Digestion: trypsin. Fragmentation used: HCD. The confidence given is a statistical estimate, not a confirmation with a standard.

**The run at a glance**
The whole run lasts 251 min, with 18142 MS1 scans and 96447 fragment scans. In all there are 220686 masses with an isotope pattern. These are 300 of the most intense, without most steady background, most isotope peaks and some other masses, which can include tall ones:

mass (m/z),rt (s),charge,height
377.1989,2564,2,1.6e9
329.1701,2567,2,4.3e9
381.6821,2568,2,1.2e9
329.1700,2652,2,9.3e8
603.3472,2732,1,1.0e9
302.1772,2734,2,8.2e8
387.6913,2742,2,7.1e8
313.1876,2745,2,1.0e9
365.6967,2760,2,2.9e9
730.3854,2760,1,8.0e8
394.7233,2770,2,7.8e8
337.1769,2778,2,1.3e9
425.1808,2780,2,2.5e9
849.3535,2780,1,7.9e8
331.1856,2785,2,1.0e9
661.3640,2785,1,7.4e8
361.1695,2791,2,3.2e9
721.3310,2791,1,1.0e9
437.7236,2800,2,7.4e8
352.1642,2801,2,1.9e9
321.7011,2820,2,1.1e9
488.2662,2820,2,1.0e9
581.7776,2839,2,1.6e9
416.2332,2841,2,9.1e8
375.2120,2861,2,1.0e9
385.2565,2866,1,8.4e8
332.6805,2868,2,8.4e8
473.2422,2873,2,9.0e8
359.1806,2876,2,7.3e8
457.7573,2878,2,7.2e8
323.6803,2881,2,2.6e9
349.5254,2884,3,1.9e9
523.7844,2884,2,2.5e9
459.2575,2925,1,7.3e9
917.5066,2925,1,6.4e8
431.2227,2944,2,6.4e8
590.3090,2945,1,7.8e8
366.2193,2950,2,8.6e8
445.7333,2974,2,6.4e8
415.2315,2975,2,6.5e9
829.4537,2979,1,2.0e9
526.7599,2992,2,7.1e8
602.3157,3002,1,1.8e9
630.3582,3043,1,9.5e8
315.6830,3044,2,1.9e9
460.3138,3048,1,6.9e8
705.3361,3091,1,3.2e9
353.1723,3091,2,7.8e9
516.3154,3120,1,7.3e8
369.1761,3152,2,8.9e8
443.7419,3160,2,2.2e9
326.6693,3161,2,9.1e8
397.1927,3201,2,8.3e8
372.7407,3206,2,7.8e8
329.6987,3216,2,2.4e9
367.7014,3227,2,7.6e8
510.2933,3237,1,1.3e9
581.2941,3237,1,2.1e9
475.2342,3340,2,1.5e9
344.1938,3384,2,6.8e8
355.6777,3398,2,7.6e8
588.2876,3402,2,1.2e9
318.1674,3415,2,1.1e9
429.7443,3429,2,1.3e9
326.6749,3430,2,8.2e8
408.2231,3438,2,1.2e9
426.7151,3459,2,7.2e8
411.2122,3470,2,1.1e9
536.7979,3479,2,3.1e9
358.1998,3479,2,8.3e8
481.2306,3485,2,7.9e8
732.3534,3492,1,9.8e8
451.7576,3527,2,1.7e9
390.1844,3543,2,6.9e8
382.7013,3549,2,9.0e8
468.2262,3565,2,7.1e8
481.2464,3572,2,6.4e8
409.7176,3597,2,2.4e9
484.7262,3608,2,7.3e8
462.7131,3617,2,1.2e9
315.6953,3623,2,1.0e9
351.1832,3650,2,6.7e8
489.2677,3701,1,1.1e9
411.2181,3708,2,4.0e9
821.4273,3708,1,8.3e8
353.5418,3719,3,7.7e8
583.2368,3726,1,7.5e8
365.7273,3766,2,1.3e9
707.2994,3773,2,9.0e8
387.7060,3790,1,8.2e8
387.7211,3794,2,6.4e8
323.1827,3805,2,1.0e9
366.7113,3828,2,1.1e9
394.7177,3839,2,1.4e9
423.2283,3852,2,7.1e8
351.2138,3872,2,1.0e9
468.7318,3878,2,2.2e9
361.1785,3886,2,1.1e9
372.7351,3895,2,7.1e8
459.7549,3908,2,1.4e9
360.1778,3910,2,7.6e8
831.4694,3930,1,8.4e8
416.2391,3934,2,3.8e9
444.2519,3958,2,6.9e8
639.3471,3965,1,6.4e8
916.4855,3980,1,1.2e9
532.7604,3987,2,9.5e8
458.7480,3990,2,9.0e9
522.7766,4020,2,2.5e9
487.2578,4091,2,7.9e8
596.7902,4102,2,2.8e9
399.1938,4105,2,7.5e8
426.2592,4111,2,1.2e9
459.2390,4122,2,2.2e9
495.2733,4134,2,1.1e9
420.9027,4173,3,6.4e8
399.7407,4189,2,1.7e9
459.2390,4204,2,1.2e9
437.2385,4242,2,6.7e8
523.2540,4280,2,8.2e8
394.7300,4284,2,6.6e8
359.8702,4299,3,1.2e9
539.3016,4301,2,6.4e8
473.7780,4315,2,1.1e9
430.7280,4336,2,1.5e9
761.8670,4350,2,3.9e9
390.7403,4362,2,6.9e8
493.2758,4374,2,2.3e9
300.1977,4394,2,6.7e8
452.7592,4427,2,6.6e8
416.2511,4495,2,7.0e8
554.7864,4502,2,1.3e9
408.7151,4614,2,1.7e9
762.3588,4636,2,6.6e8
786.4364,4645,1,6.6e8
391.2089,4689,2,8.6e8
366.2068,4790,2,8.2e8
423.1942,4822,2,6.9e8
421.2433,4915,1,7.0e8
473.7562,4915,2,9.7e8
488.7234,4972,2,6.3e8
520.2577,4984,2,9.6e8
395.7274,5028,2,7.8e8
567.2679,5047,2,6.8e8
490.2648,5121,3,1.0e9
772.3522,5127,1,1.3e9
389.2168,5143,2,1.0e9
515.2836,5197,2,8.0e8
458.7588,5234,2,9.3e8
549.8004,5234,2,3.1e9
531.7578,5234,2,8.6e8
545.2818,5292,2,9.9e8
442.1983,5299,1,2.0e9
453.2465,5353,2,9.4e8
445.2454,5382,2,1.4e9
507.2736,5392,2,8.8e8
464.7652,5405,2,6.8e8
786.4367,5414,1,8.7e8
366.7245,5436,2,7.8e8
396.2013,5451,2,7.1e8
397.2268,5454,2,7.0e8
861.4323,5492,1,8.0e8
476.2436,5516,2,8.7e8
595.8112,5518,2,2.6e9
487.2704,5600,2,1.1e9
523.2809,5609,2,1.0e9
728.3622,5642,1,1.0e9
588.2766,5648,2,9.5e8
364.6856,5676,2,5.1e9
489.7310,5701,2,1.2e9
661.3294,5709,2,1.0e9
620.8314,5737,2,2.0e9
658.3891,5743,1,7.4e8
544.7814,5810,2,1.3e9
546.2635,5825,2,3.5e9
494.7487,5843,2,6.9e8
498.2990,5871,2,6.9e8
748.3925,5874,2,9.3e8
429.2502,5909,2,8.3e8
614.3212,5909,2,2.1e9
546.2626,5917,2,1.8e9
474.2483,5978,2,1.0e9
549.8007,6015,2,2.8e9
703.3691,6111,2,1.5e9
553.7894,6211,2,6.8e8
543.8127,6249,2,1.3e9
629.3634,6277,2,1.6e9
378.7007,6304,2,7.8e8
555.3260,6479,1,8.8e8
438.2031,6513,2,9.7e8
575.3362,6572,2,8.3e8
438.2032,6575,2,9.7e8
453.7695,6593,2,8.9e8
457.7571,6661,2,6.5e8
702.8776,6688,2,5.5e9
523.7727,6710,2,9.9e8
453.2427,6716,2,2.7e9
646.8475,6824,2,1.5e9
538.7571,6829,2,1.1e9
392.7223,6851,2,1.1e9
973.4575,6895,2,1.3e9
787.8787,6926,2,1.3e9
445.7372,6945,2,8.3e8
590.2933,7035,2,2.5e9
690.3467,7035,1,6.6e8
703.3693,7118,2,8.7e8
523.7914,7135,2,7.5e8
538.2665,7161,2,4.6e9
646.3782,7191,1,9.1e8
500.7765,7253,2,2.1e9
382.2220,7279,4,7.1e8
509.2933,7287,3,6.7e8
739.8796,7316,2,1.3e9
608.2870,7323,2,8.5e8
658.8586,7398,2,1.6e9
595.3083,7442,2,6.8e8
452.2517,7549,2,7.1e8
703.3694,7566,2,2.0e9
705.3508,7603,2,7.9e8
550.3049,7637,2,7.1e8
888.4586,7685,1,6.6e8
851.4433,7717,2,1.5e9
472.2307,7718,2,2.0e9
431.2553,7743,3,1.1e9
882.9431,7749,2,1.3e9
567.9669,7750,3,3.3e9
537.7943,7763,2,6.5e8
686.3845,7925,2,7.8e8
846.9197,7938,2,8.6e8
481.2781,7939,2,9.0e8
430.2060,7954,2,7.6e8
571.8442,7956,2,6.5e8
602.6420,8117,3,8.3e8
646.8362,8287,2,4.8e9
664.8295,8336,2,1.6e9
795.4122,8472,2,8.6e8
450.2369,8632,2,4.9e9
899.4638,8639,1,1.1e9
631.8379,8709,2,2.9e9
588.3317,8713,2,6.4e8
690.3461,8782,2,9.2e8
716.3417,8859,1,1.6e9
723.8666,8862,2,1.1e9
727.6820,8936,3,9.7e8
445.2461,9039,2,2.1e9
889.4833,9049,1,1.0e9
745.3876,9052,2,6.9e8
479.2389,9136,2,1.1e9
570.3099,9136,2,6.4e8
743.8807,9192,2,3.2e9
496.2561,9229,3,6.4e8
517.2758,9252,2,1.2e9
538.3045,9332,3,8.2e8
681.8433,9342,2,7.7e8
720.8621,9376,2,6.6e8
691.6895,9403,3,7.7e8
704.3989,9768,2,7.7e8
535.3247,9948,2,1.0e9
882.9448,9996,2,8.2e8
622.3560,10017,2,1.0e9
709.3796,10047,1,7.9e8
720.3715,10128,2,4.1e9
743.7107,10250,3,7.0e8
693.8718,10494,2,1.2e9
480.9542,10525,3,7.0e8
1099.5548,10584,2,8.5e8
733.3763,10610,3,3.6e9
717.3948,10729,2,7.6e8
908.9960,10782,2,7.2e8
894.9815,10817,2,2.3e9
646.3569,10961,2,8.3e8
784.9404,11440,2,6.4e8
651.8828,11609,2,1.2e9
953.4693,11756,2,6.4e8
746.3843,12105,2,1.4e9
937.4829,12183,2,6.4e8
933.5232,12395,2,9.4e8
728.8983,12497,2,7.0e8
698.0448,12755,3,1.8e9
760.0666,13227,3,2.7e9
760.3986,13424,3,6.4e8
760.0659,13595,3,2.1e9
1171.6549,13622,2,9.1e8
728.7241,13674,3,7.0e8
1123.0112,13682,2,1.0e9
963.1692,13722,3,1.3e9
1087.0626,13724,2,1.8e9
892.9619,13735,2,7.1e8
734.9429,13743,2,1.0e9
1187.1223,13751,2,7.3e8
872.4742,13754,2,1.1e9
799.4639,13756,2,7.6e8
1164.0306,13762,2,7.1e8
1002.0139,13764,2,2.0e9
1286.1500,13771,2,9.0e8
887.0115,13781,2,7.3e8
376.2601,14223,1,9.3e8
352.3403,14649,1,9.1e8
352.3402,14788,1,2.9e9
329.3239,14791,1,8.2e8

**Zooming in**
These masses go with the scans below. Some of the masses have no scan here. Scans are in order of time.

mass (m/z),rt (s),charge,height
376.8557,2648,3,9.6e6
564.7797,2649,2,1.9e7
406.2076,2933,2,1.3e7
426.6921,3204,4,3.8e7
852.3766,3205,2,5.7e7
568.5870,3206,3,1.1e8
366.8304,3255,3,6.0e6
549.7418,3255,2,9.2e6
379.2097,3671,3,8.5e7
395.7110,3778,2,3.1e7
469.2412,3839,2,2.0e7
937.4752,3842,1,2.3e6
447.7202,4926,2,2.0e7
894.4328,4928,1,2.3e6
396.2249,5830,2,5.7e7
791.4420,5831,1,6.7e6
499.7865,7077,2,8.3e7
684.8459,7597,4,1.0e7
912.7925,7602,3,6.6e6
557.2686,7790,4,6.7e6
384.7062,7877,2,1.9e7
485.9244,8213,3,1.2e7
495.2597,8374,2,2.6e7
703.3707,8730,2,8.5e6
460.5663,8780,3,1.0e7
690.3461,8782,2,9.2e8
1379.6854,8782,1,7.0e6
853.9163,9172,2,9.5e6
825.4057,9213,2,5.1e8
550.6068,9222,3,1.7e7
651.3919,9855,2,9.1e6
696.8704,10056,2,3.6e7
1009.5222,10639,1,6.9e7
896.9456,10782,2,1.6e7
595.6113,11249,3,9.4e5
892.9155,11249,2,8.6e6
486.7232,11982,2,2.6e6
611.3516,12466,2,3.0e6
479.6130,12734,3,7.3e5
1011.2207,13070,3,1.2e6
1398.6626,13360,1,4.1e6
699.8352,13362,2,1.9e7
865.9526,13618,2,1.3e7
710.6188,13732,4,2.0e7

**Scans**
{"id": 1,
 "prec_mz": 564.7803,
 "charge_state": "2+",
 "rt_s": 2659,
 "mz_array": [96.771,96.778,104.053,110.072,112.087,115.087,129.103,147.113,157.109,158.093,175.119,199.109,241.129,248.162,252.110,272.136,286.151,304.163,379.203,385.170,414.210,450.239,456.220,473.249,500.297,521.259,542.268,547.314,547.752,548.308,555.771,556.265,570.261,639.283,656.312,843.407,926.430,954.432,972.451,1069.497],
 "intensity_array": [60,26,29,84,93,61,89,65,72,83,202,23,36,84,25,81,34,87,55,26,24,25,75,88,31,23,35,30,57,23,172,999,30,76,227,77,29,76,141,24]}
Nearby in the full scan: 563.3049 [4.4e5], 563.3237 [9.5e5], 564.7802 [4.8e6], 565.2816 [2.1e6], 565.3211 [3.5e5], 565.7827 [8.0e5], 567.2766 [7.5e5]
Best match: REQQNPSGGR, 99%
Fragment ions: y1 at 175.119 | y5 at 473.249 | y8 at 843.407 | y9 at 972.451 | b2 at 286.151 | b3 at 414.210 | b4 at 542.268 | b5 at 656.312 | b9 at 954.432 | y1-H2O at 157.109 | y1-NH3 at 158.093 | y3-NH3 at 272.136 | y5-NH3 at 456.220 | y6-NH3 at 570.261 | b5-NH3 at 639.283 | p-H2O++ at 555.771 | p-NH3++ at 556.265 | imm. R-NH3 at 112.087

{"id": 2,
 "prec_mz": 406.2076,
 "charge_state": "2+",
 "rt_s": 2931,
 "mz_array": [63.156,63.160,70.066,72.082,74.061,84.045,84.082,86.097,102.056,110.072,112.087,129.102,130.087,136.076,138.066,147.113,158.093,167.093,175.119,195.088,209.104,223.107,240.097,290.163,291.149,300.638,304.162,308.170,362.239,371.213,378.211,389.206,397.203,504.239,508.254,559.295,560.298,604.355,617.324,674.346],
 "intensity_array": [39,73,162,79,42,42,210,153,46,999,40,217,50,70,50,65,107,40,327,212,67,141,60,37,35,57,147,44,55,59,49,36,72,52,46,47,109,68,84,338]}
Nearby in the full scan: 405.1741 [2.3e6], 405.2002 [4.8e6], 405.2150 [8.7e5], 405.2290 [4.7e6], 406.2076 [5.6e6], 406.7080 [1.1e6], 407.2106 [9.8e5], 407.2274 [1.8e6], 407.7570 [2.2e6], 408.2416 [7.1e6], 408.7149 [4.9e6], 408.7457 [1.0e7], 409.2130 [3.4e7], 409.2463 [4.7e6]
Best match: HGIAEER, 99%
Fragment ions: y1 at 175.119 | y2 at 304.162 | y4 at 504.239 | y5 at 617.324 | y6 at 674.346 | b2 at 195.088 | b3 at 308.170 | b5 at 508.254 | y1-NH3 at 158.093 | b3-H2O at 290.163 | a2 at 167.093 | p-H2O++ at 397.203 | imm. E-H2O at 84.045 | imm. L/I at 86.097 | imm. E at 102.056 | imm. H at 110.072 | imm. R-NH3 at 112.087

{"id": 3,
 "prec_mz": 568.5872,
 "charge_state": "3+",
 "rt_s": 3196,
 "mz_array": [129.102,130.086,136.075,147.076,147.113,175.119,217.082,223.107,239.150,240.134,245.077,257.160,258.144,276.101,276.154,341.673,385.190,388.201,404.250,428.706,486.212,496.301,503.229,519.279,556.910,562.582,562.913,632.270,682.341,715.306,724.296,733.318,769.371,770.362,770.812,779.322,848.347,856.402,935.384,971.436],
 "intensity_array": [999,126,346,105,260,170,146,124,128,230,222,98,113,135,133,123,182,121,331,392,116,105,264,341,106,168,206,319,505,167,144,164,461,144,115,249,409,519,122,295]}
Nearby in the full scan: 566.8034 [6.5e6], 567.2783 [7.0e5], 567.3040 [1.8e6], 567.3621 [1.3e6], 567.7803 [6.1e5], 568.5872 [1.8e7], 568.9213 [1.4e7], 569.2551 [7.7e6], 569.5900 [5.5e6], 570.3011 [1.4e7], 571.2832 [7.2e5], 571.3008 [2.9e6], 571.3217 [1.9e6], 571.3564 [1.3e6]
Best match: KQMDETDSSYDKEK, 99%
Fragment ions: y1 at 147.113 | y2 at 276.154 | y3 at 404.250 | y4 at 519.279 | y5 at 682.341 | y5++ at 341.673 | y6 at 769.371 | y6++ at 385.190 | y7 at 856.402 | y7++ at 428.706 | y8 at 971.436 | y12++ at 724.296 | b2 at 257.160 | b3 at 388.201 | b4 at 503.229 | b5 at 632.270 | b6 at 733.318 | b7 at 848.347 | b8 at 935.384 | b13++ at 779.322 | y1-H2O at 129.102 | y1-NH3 at 130.086 | y2-H2O at 258.144 | b2-H2O at 239.150 | b2-NH3 at 240.134 | b6-H2O at 715.306 | b13-NH3++ at 770.812 | p-H2O+++ at 562.582 | p-NH3+++ at 562.913 | internal-TD at 217.082 | internal-DE at 245.077 | imm. Y at 136.075

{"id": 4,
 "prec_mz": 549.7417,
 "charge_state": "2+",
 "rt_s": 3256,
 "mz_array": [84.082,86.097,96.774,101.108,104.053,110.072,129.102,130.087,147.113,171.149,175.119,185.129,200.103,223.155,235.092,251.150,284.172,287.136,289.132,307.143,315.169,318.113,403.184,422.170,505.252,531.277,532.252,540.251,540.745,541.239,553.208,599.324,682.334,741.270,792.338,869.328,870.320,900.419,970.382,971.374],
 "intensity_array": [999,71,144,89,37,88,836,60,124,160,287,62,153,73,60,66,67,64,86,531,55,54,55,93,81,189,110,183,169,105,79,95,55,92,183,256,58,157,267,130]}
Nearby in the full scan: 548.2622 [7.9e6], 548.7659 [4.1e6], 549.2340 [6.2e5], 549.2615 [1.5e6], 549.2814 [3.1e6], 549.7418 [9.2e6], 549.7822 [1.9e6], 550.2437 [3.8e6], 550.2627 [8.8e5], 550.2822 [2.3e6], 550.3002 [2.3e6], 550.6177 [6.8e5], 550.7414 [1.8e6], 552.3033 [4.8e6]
Best match: KTGAGMMDC(cam)K, 99%
Fragment ions: y1 at 147.113 | y2 at 307.143 | y3 at 422.170 | y4 at 553.208 | y6 at 741.270 | y8 at 869.328 | y9 at 970.382 | b8 at 792.338 | y1-H2O at 129.102 | y1-NH3 at 130.087 | y2-H2O at 289.132 | a1 at 101.108 | p-H2O++ at 540.745 | internal-TGAG at 287.136 | imm. K-NH3 at 84.082 | imm. M at 104.053

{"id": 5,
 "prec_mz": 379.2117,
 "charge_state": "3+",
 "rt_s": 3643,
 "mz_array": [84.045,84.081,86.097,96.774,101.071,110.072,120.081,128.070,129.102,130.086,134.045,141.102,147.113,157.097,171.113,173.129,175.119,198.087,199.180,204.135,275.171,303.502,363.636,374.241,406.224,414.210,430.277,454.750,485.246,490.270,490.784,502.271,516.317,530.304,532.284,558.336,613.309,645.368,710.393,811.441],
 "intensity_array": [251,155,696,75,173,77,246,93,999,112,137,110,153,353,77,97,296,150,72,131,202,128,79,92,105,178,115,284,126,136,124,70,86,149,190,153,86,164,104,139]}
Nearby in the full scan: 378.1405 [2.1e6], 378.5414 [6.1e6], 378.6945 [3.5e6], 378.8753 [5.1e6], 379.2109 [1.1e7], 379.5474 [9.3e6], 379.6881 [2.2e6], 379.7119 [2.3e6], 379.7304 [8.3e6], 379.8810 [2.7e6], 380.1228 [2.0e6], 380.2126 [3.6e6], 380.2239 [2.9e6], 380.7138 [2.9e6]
Best match: GVAPTGHAGLGAK, 99%
Fragment ions: y1 at 147.113 | y3 at 275.171 | y6 at 516.317 | y8 at 710.393 | y9 at 811.441 | y9++ at 406.224 | y10++ at 454.750 | y10+++ at 303.502 | y11++ at 490.270 | b2 at 157.097 | y1-NH3 at 130.086 | a2 at 129.102 | internal-VA at 171.113 | imm. K-NH3 at 84.081 | imm. L/I at 86.097 | imm. H at 110.072

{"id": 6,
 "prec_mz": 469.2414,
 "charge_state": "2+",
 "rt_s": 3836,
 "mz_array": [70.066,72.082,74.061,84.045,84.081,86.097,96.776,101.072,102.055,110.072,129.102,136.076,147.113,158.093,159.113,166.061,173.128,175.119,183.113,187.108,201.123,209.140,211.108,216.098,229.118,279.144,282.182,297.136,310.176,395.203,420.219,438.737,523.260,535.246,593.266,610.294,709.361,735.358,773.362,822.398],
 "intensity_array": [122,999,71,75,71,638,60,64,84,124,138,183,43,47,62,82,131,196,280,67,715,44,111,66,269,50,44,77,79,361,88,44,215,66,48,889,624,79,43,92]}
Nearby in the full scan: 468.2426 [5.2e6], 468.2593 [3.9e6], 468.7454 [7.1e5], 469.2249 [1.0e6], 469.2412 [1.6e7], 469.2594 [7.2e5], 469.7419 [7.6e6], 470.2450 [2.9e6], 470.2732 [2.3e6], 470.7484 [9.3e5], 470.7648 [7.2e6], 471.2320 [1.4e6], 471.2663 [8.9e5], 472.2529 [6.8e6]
Best match: EVVSQGYR, 99%
Fragment ions: y1 at 175.119 | y3 at 395.203 | y4 at 523.260 | y5 at 610.294 | y6 at 709.361 | b2 at 229.118 | y1-NH3 at 158.093 | y5-NH3 at 593.266 | y5-NH3++ at 297.136 | b2-H2O at 211.108 | b3-H2O at 310.176 | a1 at 102.055 | a2 at 201.123 | internal-VS-CO at 159.113 | internal-VS at 187.108 | internal-SQ at 216.098 | imm. V at 72.082 | imm. E-H2O at 84.045 | imm. Q at 101.072 | imm. Y at 136.076

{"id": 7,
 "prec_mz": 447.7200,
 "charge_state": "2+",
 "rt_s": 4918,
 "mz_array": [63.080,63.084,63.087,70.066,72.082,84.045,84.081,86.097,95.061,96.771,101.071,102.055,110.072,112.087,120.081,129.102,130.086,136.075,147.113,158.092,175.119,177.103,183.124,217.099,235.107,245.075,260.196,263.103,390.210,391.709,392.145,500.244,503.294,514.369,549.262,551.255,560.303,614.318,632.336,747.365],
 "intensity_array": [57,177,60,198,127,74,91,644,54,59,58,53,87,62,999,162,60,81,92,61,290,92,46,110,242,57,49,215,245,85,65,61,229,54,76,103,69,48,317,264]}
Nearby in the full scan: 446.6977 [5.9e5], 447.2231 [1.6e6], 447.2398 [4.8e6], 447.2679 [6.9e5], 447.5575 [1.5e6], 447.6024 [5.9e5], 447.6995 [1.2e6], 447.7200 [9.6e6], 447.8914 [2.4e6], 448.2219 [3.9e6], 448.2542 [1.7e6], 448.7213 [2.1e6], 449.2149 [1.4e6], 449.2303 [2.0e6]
Best match: FDELSQR, 90%
Fragment ions: y1 at 175.119 | y3 at 390.210 | y4 at 503.294 | y5 at 632.336 | y6 at 747.365 | b2 at 263.103 | b3 at 392.145 | y1-NH3 at 158.092 | a2 at 235.107 | internal-DE at 245.075 | imm. E-H2O at 84.045 | imm. L/I at 86.097 | imm. Q at 101.071 | imm. E at 102.055 | imm. R-NH3 at 112.087 | imm. F at 120.081

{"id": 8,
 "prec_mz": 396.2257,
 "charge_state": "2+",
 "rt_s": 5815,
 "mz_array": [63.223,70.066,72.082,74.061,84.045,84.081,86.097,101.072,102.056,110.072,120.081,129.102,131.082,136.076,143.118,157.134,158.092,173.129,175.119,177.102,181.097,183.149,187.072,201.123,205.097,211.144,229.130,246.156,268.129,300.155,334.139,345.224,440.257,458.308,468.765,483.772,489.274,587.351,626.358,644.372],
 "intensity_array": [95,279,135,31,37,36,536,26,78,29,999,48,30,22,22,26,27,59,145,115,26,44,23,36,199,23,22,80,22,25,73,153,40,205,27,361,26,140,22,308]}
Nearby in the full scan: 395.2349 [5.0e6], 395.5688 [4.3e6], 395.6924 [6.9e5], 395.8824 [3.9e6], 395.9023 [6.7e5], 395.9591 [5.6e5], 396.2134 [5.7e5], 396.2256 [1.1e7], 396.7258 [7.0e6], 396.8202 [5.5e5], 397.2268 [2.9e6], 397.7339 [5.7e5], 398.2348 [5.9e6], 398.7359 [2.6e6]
Best match: FGEIVAR, 99%
Fragment ions: y1 at 175.119 | y2 at 246.156 | y3 at 345.224 | y4 at 458.308 | y5 at 587.351 | y6 at 644.372 | b2 at 205.097 | b3 at 334.139 | y1-NH3 at 158.092 | y2-NH3 at 229.130 | y6-H2O at 626.358 | a2 at 177.102 | internal-GE at 187.072 | internal-GEI at 300.155 | imm. V at 72.082 | imm. E-H2O at 84.045 | imm. L/I at 86.097 | imm. E at 102.056 | imm. F at 120.081

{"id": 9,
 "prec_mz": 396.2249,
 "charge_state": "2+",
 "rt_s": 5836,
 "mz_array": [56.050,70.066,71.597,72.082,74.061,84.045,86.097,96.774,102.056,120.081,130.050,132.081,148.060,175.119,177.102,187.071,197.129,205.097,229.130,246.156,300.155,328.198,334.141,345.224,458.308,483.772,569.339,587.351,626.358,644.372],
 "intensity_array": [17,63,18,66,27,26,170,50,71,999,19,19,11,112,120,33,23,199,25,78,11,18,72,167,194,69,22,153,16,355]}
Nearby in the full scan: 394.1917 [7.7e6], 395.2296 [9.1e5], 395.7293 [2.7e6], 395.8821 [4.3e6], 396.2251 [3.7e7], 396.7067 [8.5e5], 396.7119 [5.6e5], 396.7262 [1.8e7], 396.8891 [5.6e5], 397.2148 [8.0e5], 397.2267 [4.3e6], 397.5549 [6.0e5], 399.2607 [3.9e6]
Same precursor as scan 8 and at about the same time. Shared peaks include scan 8's b2, b3, y1, y2, y3, y4, y5 and y6.
Best match: FGEIVAR, 99%
Fragment ions: y1 at 175.119 | y2 at 246.156 | y3 at 345.224 | y4 at 458.308 | y5 at 587.351 | y6 at 644.372 | b2 at 205.097 | b3 at 334.141 | y2-NH3 at 229.130 | y3-NH3 at 328.198 | y5-H2O at 569.339 | y6-H2O at 626.358 | a2 at 177.102 | internal-GE at 187.071 | internal-GEI at 300.155 | imm. V at 72.082 | imm. E-H2O at 84.045 | imm. L/I at 86.097 | imm. E at 102.056 | imm. F at 120.081

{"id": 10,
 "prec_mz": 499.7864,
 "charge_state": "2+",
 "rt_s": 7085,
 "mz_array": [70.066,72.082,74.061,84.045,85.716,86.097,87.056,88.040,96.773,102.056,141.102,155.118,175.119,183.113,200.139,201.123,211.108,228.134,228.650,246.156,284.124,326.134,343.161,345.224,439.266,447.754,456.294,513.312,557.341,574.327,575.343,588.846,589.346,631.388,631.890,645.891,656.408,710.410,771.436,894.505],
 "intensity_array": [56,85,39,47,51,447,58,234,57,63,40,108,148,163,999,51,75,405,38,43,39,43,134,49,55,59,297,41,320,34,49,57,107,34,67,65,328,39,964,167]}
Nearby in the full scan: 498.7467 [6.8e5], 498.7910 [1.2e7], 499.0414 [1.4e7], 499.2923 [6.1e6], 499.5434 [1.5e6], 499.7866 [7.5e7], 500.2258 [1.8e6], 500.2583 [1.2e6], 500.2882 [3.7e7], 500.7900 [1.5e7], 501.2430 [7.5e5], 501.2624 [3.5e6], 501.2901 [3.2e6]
Best match: NLDVTPAIR, 90%
Fragment ions: y1 at 175.119 | y4 at 456.294 | y4++ at 228.650 | y5 at 557.341 | y6 at 656.408 | y7 at 771.436 | b2 at 228.134 | b3 at 343.161 | y4-NH3 at 439.266 | b2-NH3 at 211.108 | b3-NH3 at 326.134 | a1 at 87.056 | a2 at 200.139 | internal-VT-H2O at 183.113 | internal-VT at 201.123 | imm. P at 70.066 | imm. V at 72.082 | imm. T at 74.061 | imm. L/I at 86.097 | imm. D at 88.040

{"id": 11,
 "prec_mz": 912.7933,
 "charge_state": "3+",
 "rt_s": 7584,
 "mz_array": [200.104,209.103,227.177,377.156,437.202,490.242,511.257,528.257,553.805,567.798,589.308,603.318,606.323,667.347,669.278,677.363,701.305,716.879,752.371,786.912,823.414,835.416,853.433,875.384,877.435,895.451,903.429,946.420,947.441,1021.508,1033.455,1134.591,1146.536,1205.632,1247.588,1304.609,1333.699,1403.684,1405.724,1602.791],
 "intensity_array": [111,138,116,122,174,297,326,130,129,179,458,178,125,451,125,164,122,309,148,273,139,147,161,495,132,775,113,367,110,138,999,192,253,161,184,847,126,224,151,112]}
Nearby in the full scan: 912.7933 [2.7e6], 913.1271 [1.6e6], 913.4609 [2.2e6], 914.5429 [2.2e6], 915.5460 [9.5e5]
Best match: HAKPISDSNAIAQVGTISAGNDEEVGR, 90%
Fragment ions: y8 at 875.384 | y9 at 946.420 | y10 at 1033.455 | y11 at 1146.536 | y12 at 1247.588 | y13 at 1304.609 | y14 at 1403.684 | b2 at 209.103 | b10 at 1021.508 | b10++ at 511.257 | b11 at 1134.591 | b11++ at 567.798 | b12 at 1205.632 | b12++ at 603.318 | b13 at 1333.699 | b13++ at 667.347 | b14++ at 716.879 | b16-H2O++ at 786.912 | internal-AQ at 200.104

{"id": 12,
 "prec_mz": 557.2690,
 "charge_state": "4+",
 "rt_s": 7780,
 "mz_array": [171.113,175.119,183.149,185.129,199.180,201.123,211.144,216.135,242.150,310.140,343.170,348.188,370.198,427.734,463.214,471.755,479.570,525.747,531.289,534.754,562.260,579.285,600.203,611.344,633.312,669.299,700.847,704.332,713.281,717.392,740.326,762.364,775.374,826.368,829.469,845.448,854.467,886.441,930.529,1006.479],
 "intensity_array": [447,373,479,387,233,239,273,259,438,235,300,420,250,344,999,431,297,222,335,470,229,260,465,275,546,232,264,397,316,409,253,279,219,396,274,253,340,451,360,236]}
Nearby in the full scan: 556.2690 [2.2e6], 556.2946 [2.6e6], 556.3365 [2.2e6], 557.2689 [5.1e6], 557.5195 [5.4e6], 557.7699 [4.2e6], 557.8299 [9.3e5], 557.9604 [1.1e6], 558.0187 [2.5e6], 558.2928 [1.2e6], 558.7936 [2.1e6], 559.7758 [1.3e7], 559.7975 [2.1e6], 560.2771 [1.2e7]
Best match: HGMNC(cam)LLHEKPFEGIN(deam)GSGK, 90%
Fragment ions: y4 at 348.188 | y5 at 463.214 | y7 at 633.312 | y8 at 762.364 | y10 at 1006.479 | y13++ at 700.847 | b5 at 600.203 | b6 at 713.281 | b7 at 826.368

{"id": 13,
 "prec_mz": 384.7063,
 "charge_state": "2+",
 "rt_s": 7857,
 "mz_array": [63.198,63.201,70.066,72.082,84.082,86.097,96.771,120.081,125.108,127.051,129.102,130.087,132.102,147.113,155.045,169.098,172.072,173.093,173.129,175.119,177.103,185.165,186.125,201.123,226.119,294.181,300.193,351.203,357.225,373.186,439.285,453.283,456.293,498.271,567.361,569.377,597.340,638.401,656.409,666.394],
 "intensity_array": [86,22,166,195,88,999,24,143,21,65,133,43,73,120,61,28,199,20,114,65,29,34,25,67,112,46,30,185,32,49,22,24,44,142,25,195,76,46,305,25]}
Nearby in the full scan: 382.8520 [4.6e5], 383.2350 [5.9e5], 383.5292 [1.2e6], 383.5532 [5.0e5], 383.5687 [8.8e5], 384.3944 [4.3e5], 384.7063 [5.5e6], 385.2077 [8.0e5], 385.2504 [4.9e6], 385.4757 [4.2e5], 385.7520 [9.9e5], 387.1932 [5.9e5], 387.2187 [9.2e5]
Best match: GNVFGFK, 99%
Fragment ions: y1 at 147.113 | y2 at 294.181 | y3 at 351.203 | y4 at 498.271 | y5 at 597.340 | b2 at 172.072 | y1-H2O at 129.102 | y1-NH3 at 130.087 | b2-NH3 at 155.045 | imm. V at 72.082 | imm. K-NH3 at 84.082 | imm. F at 120.081

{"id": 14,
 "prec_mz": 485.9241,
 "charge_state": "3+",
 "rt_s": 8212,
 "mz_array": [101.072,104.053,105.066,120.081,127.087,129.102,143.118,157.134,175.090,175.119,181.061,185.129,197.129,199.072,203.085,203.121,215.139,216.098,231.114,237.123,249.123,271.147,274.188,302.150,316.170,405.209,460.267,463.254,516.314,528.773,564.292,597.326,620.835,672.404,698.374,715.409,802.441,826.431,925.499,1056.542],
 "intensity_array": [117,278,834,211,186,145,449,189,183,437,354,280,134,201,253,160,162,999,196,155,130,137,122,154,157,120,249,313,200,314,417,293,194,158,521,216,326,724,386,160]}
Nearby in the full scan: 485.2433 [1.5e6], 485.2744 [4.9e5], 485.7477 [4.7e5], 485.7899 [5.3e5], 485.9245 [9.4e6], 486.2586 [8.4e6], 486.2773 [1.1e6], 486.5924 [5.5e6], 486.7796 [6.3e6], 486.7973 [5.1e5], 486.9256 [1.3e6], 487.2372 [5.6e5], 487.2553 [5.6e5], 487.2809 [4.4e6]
Best match: SQLAMVQTHWVR, 99%
Fragment ions: y1 at 175.119 | y2 at 274.188 | y3 at 460.267 | y4 at 597.326 | y5 at 698.374 | y6 at 826.431 | y7 at 925.499 | y7++ at 463.254 | y8 at 1056.542 | y8++ at 528.773 | y9++ at 564.292 | y10++ at 620.835 | b2 at 216.098 | y6-NH3++ at 405.209 | b2-NH3 at 199.072 | internal-LA-CO at 157.134 | internal-AM-CO at 175.090 | internal-LA at 185.129 | internal-AM at 203.085 | internal-MV-CO at 203.121 | internal-MV at 231.114 | internal-LAM at 316.170 | imm. Q at 101.072 | imm. M at 104.053

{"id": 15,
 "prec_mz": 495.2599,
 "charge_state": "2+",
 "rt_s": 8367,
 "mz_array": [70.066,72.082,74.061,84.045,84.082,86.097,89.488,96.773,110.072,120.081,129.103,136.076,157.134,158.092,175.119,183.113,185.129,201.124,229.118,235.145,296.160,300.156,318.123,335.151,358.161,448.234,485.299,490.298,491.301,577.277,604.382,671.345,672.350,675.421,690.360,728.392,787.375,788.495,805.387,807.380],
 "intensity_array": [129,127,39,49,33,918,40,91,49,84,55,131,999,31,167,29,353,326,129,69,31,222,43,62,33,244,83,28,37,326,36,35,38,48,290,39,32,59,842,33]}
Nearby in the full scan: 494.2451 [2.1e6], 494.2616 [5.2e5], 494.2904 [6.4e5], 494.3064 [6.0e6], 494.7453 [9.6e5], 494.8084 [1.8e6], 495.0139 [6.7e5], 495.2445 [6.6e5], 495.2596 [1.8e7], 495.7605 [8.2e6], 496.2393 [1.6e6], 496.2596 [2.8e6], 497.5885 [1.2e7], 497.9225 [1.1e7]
Best match: AIDLELC(cam)R, 99%
Fragment ions: y1 at 175.119 | y2 at 335.151 | y3 at 448.234 | y4 at 577.277 | y5 at 690.360 | y6 at 805.387 | b2 at 185.129 | b3 at 300.156 | y1-NH3 at 158.092 | y2-NH3 at 318.123 | y5-H2O at 672.350 | y6-H2O at 787.375 | a2 at 157.134 | internal-ID-CO at 201.124 | internal-ID at 229.118 | internal-DLE at 358.161 | imm. E-H2O at 84.045 | imm. L/I at 86.097

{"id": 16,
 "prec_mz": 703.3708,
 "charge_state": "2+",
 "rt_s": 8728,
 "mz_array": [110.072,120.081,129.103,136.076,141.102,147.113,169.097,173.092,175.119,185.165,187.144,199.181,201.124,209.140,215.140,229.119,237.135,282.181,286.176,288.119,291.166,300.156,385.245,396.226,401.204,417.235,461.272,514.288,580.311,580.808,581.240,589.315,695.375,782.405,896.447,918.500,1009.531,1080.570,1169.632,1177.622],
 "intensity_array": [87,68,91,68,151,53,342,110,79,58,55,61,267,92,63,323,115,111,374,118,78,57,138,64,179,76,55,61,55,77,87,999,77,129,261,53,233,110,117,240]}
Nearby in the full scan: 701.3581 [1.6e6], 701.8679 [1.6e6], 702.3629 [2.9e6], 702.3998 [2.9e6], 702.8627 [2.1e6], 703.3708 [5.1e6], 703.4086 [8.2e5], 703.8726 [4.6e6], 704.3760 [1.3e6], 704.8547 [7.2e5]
Best match: VEPALNSSFGLGSK, 99%
Fragment ions: y1 at 147.113 | y3 at 291.166 | y5 at 461.272 | y7 at 695.375 | y8 at 782.405 | y9 at 896.447 | y10 at 1009.531 | y11 at 1080.570 | y12 at 1177.622 | y12++ at 589.315 | b2 at 229.119 | y1-H2O at 129.103 | y12-H2O++ at 580.311 | a2 at 201.124 | internal-PA-CO at 141.102 | internal-PA at 169.097 | internal-PAL at 282.181 | internal-PALN at 396.226 | imm. F at 120.081 | y12-H2O++ M+1 at 580.808

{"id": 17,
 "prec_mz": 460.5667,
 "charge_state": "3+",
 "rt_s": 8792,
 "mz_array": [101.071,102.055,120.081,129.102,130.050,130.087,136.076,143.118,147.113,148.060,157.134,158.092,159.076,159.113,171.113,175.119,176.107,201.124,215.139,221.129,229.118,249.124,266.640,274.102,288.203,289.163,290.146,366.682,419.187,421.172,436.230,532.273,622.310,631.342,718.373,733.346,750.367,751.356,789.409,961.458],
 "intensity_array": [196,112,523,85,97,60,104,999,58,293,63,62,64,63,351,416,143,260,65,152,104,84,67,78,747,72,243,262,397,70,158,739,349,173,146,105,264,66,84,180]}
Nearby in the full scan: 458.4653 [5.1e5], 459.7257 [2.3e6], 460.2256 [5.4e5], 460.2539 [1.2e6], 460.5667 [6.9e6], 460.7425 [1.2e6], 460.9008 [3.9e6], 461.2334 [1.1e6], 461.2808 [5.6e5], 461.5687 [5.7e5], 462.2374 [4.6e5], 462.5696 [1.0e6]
Best match: AVFTGDASVLEDR, 99%
Fragment ions: y1 at 175.119 | y2 at 290.146 | y3 at 419.187 | y4 at 532.273 | y4++ at 266.640 | y5 at 631.342 | y6 at 718.373 | y7 at 789.409 | y9 at 961.458 | b2 at 171.113 | y1-NH3 at 158.092 | a2 at 143.118 | internal-TG at 159.076 | internal-FT-CO at 221.129 | internal-FT at 249.124 | internal-TGD at 274.102 | internal-FTGD at 421.172 | imm. E at 102.055 | imm. F at 120.081

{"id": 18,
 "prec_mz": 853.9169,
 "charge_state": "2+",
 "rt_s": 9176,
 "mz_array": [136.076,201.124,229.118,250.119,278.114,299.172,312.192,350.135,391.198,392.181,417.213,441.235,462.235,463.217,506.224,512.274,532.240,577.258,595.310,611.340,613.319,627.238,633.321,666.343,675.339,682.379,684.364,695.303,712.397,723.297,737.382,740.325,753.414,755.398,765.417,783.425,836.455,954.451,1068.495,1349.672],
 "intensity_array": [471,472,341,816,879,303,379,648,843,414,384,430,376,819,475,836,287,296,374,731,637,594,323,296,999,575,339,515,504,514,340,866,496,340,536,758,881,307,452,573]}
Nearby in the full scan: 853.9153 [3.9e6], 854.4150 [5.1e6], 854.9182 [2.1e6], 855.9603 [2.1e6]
Best match: EVEPALNSSFGLGSK(cam)D, 30% / EVEPALNSSFGLGSKD(cam), 5% / none of these, 65%
These differ only in where the modification sits.
Fragment ions, assuming the first: y4 at 463.217 | y6 at 633.321 | y9 at 954.451 | y10 at 1068.495 | y13 at 1349.672 | y13++ at 675.339 | b2 at 229.118 | a2 at 201.124 | internal-ALN at 299.172

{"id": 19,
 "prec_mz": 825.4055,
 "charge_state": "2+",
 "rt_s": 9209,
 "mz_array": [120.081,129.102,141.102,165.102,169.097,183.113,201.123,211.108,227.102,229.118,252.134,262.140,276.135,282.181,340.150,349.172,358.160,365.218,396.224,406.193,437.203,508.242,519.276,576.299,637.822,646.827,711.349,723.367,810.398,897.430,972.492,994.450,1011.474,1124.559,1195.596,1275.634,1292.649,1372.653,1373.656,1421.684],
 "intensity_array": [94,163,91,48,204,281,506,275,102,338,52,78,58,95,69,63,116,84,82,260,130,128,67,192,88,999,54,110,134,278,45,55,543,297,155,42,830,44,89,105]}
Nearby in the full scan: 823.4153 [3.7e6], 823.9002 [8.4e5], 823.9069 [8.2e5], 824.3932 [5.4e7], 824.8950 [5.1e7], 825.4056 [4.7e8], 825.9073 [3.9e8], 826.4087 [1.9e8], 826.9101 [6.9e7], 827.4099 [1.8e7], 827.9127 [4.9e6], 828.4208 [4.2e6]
Best match: EVEPALNSSFGLGSKD, 99%
Fragment ions: y2 at 262.140 | y3 at 349.172 | y4 at 406.193 | y5 at 519.276 | y6 at 576.299 | y7 at 723.367 | y8 at 810.398 | y9 at 897.430 | y10 at 1011.474 | y11 at 1124.559 | y12 at 1195.596 | y13 at 1292.649 | y13++ at 646.827 | y14 at 1421.684 | y14++ at 711.349 | b2 at 229.118 | b3 at 358.160 | y10-NH3 at 994.450 | y13-H2O++ at 637.822 | b2-H2O at 211.108 | b3-H2O at 340.150 | b4-H2O at 437.203 | b5-H2O at 508.242 | a2 at 201.123 | internal-PA-CO at 141.102 | internal-PA at 169.097 | internal-EP at 227.102 | internal-PAL at 282.181 | internal-PALN at 396.224 | imm. F at 120.081

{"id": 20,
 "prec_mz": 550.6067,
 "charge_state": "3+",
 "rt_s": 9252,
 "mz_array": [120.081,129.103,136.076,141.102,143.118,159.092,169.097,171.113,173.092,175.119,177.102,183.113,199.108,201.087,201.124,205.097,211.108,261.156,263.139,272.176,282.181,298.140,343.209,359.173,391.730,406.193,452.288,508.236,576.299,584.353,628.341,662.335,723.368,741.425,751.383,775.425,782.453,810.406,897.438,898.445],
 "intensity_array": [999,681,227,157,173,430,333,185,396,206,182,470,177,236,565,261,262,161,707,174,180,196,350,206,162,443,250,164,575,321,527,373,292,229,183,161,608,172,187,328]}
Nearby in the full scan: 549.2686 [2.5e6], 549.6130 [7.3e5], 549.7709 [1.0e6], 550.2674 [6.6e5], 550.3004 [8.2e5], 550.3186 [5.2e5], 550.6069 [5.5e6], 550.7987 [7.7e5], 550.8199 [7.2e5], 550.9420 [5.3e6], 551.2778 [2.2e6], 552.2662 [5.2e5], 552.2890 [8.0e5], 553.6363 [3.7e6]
The same neutral mass as scan 19, at another charge. The peaks in common include scan 19's y4, y6, y7, y8 and y9.
Best match: EVEPALNSSFGLGSKD, 90%
Fragment ions: y4 at 406.193 | y6 at 576.299 | y7 at 723.368 | y8 at 810.406 | y9 at 897.438 | b2-H2O at 211.108 | b5-H2O at 508.236 | a2 at 201.124 | internal-PAL at 282.181 | internal-EPA at 298.140 | imm. F at 120.081

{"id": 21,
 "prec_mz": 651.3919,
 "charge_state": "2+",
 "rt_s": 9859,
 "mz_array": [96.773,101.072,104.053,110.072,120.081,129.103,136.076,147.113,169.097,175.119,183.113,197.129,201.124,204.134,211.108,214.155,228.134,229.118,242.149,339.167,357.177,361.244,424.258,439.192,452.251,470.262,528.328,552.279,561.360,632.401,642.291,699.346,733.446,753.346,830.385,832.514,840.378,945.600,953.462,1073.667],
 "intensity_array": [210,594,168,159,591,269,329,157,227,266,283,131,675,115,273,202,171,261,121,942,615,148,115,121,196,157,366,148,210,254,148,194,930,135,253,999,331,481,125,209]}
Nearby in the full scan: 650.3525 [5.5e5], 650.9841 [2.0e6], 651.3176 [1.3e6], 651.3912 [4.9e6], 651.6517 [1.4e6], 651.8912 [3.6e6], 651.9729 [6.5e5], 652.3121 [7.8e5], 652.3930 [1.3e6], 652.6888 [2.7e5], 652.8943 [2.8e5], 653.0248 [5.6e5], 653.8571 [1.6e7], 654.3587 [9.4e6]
Best match: EVQIVTASLTLK, 99%
Fragment ions: y1 at 147.113 | y3 at 361.244 | y5 at 561.360 | y6 at 632.401 | y7 at 733.446 | y8 at 832.514 | y9 at 945.600 | y10 at 1073.667 | b2 at 229.118 | b3 at 357.177 | b4 at 470.262 | y1-H2O at 129.103 | y10-H2O++ at 528.328 | b2-H2O at 211.108 | b3-H2O at 339.167 | b4-H2O at 452.251 | a2 at 201.124 | internal-QI-CO at 214.155 | internal-VQ at 228.134 | internal-QI at 242.149 | imm. Q at 101.072

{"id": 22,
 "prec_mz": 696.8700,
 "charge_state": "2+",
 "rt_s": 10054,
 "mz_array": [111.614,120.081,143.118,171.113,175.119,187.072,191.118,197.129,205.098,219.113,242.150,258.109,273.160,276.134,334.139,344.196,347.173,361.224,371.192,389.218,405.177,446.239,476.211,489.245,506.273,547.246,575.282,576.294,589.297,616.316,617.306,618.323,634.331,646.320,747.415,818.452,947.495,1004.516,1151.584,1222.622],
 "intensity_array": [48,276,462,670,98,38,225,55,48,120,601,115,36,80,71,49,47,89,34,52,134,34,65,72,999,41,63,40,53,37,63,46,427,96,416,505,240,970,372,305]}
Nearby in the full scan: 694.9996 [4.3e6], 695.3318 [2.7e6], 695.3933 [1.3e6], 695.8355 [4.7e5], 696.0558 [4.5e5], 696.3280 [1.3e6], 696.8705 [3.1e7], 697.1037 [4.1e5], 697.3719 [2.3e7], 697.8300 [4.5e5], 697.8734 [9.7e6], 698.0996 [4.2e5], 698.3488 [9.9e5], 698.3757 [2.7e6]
Best match: AVAFGEALQPSFR, 99%
Fragment ions: y1 at 175.119 | y4 at 506.273 | y5 at 634.331 | y6 at 747.415 | y7 at 818.452 | y8 at 947.495 | y9 at 1004.516 | y10 at 1151.584 | y10++ at 576.294 | y11 at 1222.622 | b2 at 171.113 | b3 at 242.150 | b4 at 389.218 | b5 at 446.239 | b6 at 575.282 | b7 at 646.320 | y4-NH3 at 489.245 | y5-H2O at 616.316 | y5-NH3 at 617.306 | a2 at 143.118 | a4 at 361.224 | a7 at 618.323 | internal-GE at 187.072 | internal-AF-CO at 191.118 | internal-FG at 205.098 | internal-AF at 219.113 | internal-GEA at 258.109 | internal-AFG at 276.134 | internal-FGE at 334.139 | internal-GEAL at 371.192 | internal-AFGE at 405.177 | imm. F at 120.081

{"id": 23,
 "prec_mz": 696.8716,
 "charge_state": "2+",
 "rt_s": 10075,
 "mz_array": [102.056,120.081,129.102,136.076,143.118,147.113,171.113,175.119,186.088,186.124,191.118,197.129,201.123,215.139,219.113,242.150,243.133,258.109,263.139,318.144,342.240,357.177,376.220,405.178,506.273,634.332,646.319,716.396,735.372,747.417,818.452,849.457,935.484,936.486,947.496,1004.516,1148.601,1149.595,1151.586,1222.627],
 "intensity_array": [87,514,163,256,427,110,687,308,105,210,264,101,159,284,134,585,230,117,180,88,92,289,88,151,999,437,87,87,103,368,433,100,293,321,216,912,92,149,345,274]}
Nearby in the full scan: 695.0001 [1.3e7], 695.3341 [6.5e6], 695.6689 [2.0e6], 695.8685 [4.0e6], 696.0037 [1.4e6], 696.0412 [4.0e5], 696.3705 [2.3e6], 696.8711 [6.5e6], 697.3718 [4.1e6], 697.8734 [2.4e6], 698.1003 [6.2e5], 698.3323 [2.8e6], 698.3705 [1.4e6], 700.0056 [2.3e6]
Same precursor as scan 22 and at about the same time. The peaks in common include scan 22's y4, y5, y6, y7, y8, y9, y10 and y11.
Best match: AVAFGEALQPSFR, 99%
Fragment ions: y1 at 175.119 | y4 at 506.273 | y5 at 634.332 | y6 at 747.417 | y7 at 818.452 | y8 at 947.496 | y9 at 1004.516 | y10 at 1151.586 | y11 at 1222.627 | b2 at 171.113 | b3 at 242.150 | b7 at 646.319 | a2 at 143.118 | internal-AF-CO at 191.118 | internal-AF at 219.113 | internal-GEA at 258.109 | internal-AFGE at 405.178 | imm. E at 102.056 | imm. F at 120.081

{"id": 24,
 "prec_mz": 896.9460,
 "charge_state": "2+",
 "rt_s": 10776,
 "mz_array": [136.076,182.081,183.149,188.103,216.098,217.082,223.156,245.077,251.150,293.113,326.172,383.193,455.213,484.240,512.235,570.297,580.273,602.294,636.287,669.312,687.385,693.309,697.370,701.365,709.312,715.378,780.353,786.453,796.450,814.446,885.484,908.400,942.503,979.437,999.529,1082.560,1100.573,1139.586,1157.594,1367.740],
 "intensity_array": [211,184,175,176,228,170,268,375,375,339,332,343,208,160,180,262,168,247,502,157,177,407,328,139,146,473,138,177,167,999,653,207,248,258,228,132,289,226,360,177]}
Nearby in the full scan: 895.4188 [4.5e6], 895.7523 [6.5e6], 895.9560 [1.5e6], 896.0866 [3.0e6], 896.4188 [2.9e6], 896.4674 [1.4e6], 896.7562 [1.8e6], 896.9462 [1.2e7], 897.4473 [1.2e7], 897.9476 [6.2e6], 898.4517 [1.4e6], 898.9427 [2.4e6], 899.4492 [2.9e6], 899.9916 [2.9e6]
Best match: HITYSLVAGGTGPLDEY, 99%
Fragment ions: y1 at 182.081 | y5 at 636.287 | y6 at 693.309 | y9 at 908.400 | y10 at 979.437 | b2 at 251.150 | b5 at 602.294 | b6 at 715.378 | b7 at 814.446 | b8 at 885.484 | b9 at 942.503 | b10 at 999.529 | b11 at 1100.573 | b12 at 1157.594 | b14 at 1367.740 | y2-H2O at 293.113 | b6-H2O at 697.370 | b11-H2O at 1082.560 | b12-H2O at 1139.586 | b12-H2O++ at 570.297 | a2 at 223.156 | a6 at 687.385 | a7 at 786.453 | internal-GGT at 216.098 | internal-DE-CO at 217.082 | internal-DE at 245.077 | internal-PLD at 326.172 | internal-GPLD at 383.193 | internal-PLDE at 455.213 | imm. Y at 136.076

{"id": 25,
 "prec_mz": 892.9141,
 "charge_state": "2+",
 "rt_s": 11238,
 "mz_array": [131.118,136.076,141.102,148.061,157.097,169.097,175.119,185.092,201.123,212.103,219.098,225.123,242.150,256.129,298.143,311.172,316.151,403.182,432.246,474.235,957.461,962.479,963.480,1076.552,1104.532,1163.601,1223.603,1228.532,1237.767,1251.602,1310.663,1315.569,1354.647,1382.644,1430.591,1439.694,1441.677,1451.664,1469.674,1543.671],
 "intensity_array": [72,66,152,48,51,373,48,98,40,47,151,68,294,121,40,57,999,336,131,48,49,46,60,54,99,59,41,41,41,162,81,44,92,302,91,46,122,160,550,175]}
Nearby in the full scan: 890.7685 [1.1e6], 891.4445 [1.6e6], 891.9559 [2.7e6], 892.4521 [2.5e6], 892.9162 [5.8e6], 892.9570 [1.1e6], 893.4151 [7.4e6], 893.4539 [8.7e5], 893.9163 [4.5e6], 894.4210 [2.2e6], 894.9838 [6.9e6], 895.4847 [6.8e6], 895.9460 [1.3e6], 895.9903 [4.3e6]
Best match: IQIDTDRDFFMSPAE, 99%
Fragment ions: y1 at 148.061 | y2 at 219.098 | y3 at 316.151 | y4 at 403.182 | y11 at 1315.569 | y12 at 1430.591 | y13 at 1543.671 | b2 at 242.150 | b8 at 957.461 | b9 at 1104.532 | b10 at 1251.602 | b11 at 1382.644 | b12 at 1469.674 | y3-H2O at 298.143 | b2-NH3 at 225.123 | b12-H2O at 1451.664 | a10 at 1223.603 | a11 at 1354.647 | a12 at 1441.677 | internal-PA-CO at 141.102 | internal-SP-CO at 157.097 | internal-PA at 169.097 | internal-SP at 185.092 | internal-SPA at 256.129

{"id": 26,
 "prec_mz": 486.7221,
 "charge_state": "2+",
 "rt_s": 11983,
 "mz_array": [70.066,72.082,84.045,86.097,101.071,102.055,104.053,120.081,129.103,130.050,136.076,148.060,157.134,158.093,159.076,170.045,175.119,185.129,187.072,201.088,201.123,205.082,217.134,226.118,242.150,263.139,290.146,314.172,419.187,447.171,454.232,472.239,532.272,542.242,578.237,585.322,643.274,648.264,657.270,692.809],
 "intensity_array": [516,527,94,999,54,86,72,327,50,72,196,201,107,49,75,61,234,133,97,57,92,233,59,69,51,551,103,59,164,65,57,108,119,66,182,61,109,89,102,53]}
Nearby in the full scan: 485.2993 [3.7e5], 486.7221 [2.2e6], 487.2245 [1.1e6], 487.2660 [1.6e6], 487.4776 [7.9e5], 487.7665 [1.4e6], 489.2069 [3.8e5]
Best match: no peptide assigned

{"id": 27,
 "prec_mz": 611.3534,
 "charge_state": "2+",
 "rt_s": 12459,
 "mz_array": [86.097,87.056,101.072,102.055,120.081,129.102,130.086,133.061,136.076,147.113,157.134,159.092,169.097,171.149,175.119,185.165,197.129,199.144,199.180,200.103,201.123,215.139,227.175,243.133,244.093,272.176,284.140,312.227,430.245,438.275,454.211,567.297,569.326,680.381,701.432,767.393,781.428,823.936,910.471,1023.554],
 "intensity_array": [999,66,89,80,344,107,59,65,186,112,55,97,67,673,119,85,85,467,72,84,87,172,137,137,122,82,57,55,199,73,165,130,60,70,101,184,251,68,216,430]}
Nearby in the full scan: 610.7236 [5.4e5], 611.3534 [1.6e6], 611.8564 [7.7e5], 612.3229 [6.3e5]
Best match: VVLETLLC(cam)FK, 99%
Fragment ions: y1 at 147.113 | y3 at 454.211 | y4 at 567.297 | y5 at 680.381 | y6 at 781.428 | y7 at 910.471 | y8 at 1023.554 | b2 at 199.144 | b3 at 312.227 | y1-H2O at 129.102 | y1-NH3 at 130.086 | a2 at 171.149 | internal-TL-H2O at 197.129 | internal-LL-CO at 199.180 | internal-TL at 215.139 | internal-LL at 227.175 | internal-LE at 243.133 | imm. L/I at 86.097 | imm. E at 102.055 | imm. F at 120.081

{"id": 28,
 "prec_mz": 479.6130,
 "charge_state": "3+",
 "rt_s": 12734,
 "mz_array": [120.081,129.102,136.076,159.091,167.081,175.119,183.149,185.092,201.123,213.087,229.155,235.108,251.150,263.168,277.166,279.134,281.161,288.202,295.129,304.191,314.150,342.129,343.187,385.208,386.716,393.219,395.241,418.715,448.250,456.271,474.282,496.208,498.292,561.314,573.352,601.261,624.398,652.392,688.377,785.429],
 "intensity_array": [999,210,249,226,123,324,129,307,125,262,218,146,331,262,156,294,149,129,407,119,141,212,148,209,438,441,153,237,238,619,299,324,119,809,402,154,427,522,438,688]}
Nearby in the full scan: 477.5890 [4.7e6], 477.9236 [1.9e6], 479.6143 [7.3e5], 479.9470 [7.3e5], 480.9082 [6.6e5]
Best match: WRLPVPDVWLR, 99%
Fragment ions: y1 at 175.119 | y2 at 288.202 | y3 at 474.282 | y4 at 573.352 | y5 at 688.377 | y6 at 785.429 | y6++ at 393.219 | b2 at 343.187 | b3 at 456.271 | b4++ at 277.166 | b5 at 652.392 | a5 at 624.398 | imm. W at 159.091

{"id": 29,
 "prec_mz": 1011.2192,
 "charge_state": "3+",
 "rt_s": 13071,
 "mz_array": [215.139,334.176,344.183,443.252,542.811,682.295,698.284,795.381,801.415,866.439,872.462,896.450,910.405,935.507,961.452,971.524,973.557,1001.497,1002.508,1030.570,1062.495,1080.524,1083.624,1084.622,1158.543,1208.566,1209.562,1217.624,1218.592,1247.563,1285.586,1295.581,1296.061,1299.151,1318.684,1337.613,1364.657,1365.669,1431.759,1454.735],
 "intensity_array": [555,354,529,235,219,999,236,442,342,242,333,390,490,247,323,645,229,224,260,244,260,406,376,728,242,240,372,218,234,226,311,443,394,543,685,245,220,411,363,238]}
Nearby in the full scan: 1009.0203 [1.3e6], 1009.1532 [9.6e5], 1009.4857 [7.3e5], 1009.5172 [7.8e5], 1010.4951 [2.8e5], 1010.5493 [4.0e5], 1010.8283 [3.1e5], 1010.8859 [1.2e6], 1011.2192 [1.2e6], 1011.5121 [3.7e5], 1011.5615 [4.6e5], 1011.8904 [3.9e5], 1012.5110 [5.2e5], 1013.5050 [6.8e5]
Best match: KAMLEDIAVLTNGQLITEDAGLKLENTK isolated at M+3, 80% / KAMLEDIAVLTN(deam)GQLITEDAGLKLENTK isolated at M+2, 5%
A deamidated peptide is hard to tell from a heavier isotope of the unmodified one.
Fragment ions, assuming the first: y9 at 973.557 | y11 at 1217.624 | y12 at 1318.684 | y13 at 1431.759 | b7 at 801.415 | b8 at 872.462 | b9 at 971.524 | b10 at 1084.622 | b10++ at 542.811 | y8-NH3++ at 443.252 | internal-ITE at 344.183

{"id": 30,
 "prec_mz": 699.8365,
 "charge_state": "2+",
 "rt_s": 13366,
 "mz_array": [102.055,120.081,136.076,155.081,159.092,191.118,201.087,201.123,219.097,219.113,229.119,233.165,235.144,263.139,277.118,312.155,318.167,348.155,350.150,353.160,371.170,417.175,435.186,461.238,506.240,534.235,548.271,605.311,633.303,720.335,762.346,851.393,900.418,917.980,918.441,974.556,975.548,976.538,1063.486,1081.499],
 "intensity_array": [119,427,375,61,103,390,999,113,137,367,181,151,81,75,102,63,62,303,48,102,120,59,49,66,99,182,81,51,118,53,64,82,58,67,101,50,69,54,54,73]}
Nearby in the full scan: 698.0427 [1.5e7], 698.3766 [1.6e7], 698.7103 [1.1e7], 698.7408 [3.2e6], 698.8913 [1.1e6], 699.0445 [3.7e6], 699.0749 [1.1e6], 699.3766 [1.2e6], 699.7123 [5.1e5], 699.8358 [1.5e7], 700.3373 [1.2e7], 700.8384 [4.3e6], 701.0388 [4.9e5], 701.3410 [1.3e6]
Best match: AFELSPSWYVEA, 99%
Fragment ions: y2 at 219.097 | y3 at 318.167 | y7 at 851.393 | b2 at 219.113 | b3 at 348.155 | b4 at 461.238 | b5 at 548.271 | b8 at 918.441 | b9 at 1081.499 | y2-H2O at 201.087 | b8-H2O at 900.418 | b9-H2O at 1063.486 | a2 at 191.118 | internal-LS at 201.123 | internal-VE at 229.119 | internal-YV-CO at 235.144 | internal-YV at 263.139 | internal-FE at 277.118 | internal-WY at 350.150 | internal-PSW-H2O at 353.160 | internal-PSW at 371.170 | internal-PSWY at 534.235 | internal-PSWYV at 633.303 | internal-PSWYVE at 762.346 | imm. E at 102.055 | imm. F at 120.081 | imm. Y at 136.076 | imm. W at 159.092

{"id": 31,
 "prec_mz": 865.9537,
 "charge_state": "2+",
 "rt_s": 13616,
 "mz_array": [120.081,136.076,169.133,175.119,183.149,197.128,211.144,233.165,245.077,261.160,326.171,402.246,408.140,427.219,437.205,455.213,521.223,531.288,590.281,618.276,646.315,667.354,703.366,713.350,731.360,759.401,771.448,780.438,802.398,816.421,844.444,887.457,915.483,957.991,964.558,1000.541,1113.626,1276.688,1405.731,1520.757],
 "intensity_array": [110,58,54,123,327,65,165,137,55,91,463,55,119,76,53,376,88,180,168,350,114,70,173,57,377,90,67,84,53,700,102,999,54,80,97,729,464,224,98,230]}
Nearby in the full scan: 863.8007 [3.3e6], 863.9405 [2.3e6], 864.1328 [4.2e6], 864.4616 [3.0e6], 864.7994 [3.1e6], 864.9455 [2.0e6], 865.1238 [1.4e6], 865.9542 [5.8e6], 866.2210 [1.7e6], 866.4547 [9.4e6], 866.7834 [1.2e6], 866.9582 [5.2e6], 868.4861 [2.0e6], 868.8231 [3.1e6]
Best match: PLDEYLIAGLDEINR, 99%
Fragment ions: y1 at 175.119 | y3 at 402.246 | y4 at 531.288 | y5 at 646.315 | y6 at 759.401 | y7 at 816.421 | y8 at 887.457 | y9 at 1000.541 | y10 at 1113.626 | y11 at 1276.688 | y12 at 1405.731 | y12++ at 703.366 | y13 at 1520.757 | b2 at 211.144 | b3 at 326.171 | b4 at 455.213 | b5 at 618.276 | b6 at 731.360 | b7 at 844.444 | b8 at 915.483 | b4-H2O at 437.205 | b6-H2O at 713.350 | a2 at 183.149 | a4 at 427.219 | a5 at 590.281 | internal-DE at 245.077 | internal-DEY at 408.140 | internal-LDEY at 521.223 | imm. Y at 136.076

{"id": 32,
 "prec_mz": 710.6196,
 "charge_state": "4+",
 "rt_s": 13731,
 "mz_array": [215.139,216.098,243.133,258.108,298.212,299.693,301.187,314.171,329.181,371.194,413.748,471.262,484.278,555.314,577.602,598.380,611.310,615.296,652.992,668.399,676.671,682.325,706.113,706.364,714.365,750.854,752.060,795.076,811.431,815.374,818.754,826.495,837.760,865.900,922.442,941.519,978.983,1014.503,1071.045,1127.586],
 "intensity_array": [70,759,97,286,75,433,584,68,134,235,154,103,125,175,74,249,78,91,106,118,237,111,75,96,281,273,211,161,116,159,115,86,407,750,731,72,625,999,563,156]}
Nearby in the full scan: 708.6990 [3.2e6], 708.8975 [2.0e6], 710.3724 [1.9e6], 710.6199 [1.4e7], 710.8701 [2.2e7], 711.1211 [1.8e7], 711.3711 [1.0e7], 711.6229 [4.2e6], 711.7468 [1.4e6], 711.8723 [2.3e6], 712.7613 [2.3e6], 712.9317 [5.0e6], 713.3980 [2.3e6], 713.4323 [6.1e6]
Best match: TGGIGAELIALITEHC(cam)FDDLDARPVR, 99%
Fragment ions: y5 at 598.380 | y5++ at 299.693 | y7 at 826.495 | y7++ at 413.748 | y8 at 941.519 | y8++ at 471.262 | y11++ at 682.325 | y12++ at 750.854 | y13++ at 815.374 | y14++ at 865.900 | y14+++ at 577.602 | y15++ at 922.442 | y15+++ at 615.296 | y16++ at 978.983 | y16+++ at 652.992 | y17++ at 1014.503 | y17+++ at 676.671 | y18++ at 1071.045 | y18+++ at 714.365 | y19++ at 1127.586 | y19+++ at 752.060 | y20+++ at 795.076 | y21+++ at 818.754 | y22+++ at 837.760 | b3 at 216.098 | b4 at 329.181 | a4 at 301.187 | p-H2O++++ at 706.113 | p-NH3++++ at 706.364 | internal-IT at 215.139 | internal-EL at 243.133 | internal-GAE at 258.108 | internal-LIA at 298.212 | internal-AEL at 314.171 | internal-IGAE at 371.194

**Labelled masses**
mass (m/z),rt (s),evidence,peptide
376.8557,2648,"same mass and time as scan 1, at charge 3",REQQNPSGGR
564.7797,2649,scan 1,REQQNPSGGR
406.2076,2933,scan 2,HGIAEER
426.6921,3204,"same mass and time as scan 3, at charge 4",KQMDETDSSYDKEK
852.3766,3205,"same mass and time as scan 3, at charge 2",KQMDETDSSYDKEK
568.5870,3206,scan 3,KQMDETDSSYDKEK
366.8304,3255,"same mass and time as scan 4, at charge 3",KTGAGMMDC(cam)K
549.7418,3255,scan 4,KTGAGMMDC(cam)K
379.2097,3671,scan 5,GVAPTGHAGLGAK
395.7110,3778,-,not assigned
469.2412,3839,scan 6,EVVSQGYR
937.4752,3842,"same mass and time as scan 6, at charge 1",EVVSQGYR
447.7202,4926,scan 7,FDELSQR
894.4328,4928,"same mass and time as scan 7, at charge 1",FDELSQR
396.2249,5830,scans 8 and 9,FGEIVAR
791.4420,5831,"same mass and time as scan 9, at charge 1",FGEIVAR
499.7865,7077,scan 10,NLDVTPAIR
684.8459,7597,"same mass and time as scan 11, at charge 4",HAKPISDSNAIAQVGTISAGNDEEVGR
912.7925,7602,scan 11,HAKPISDSNAIAQVGTISAGNDEEVGR
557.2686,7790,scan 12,HGMNC(cam)LLHEKPFEGIN(deam)GSGK
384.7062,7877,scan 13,GNVFGFK
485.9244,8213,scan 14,SQLAMVQTHWVR
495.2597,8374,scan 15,AIDLELC(cam)R
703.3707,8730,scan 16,VEPALNSSFGLGSK
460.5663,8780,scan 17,AVFTGDASVLEDR
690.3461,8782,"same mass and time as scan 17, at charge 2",AVFTGDASVLEDR
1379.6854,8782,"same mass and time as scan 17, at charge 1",AVFTGDASVLEDR
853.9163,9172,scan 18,EVEPALNSSFGLGSK(cam)D (only a guess)
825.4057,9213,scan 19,EVEPALNSSFGLGSKD
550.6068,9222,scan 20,EVEPALNSSFGLGSKD
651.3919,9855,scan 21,EVQIVTASLTLK
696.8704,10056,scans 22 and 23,AVAFGEALQPSFR
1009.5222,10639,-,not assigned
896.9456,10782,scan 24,HITYSLVAGGTGPLDEY
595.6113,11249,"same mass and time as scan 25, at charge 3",IQIDTDRDFFMSPAE
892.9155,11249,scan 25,IQIDTDRDFFMSPAE
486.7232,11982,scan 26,not assigned
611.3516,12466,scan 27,VVLETLLC(cam)FK
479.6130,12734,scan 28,WRLPVPDVWLR
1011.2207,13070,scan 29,KAMLEDIAVLTNGQLITEDAGLKLENTK isolated at M+3 (uncertain)
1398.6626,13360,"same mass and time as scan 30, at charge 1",AFELSPSWYVEA
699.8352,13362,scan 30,AFELSPSWYVEA
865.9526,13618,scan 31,PLDEYLIAGLDEINR
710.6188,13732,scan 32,TGGIGAELIALITEHC(cam)FDDLDARPVR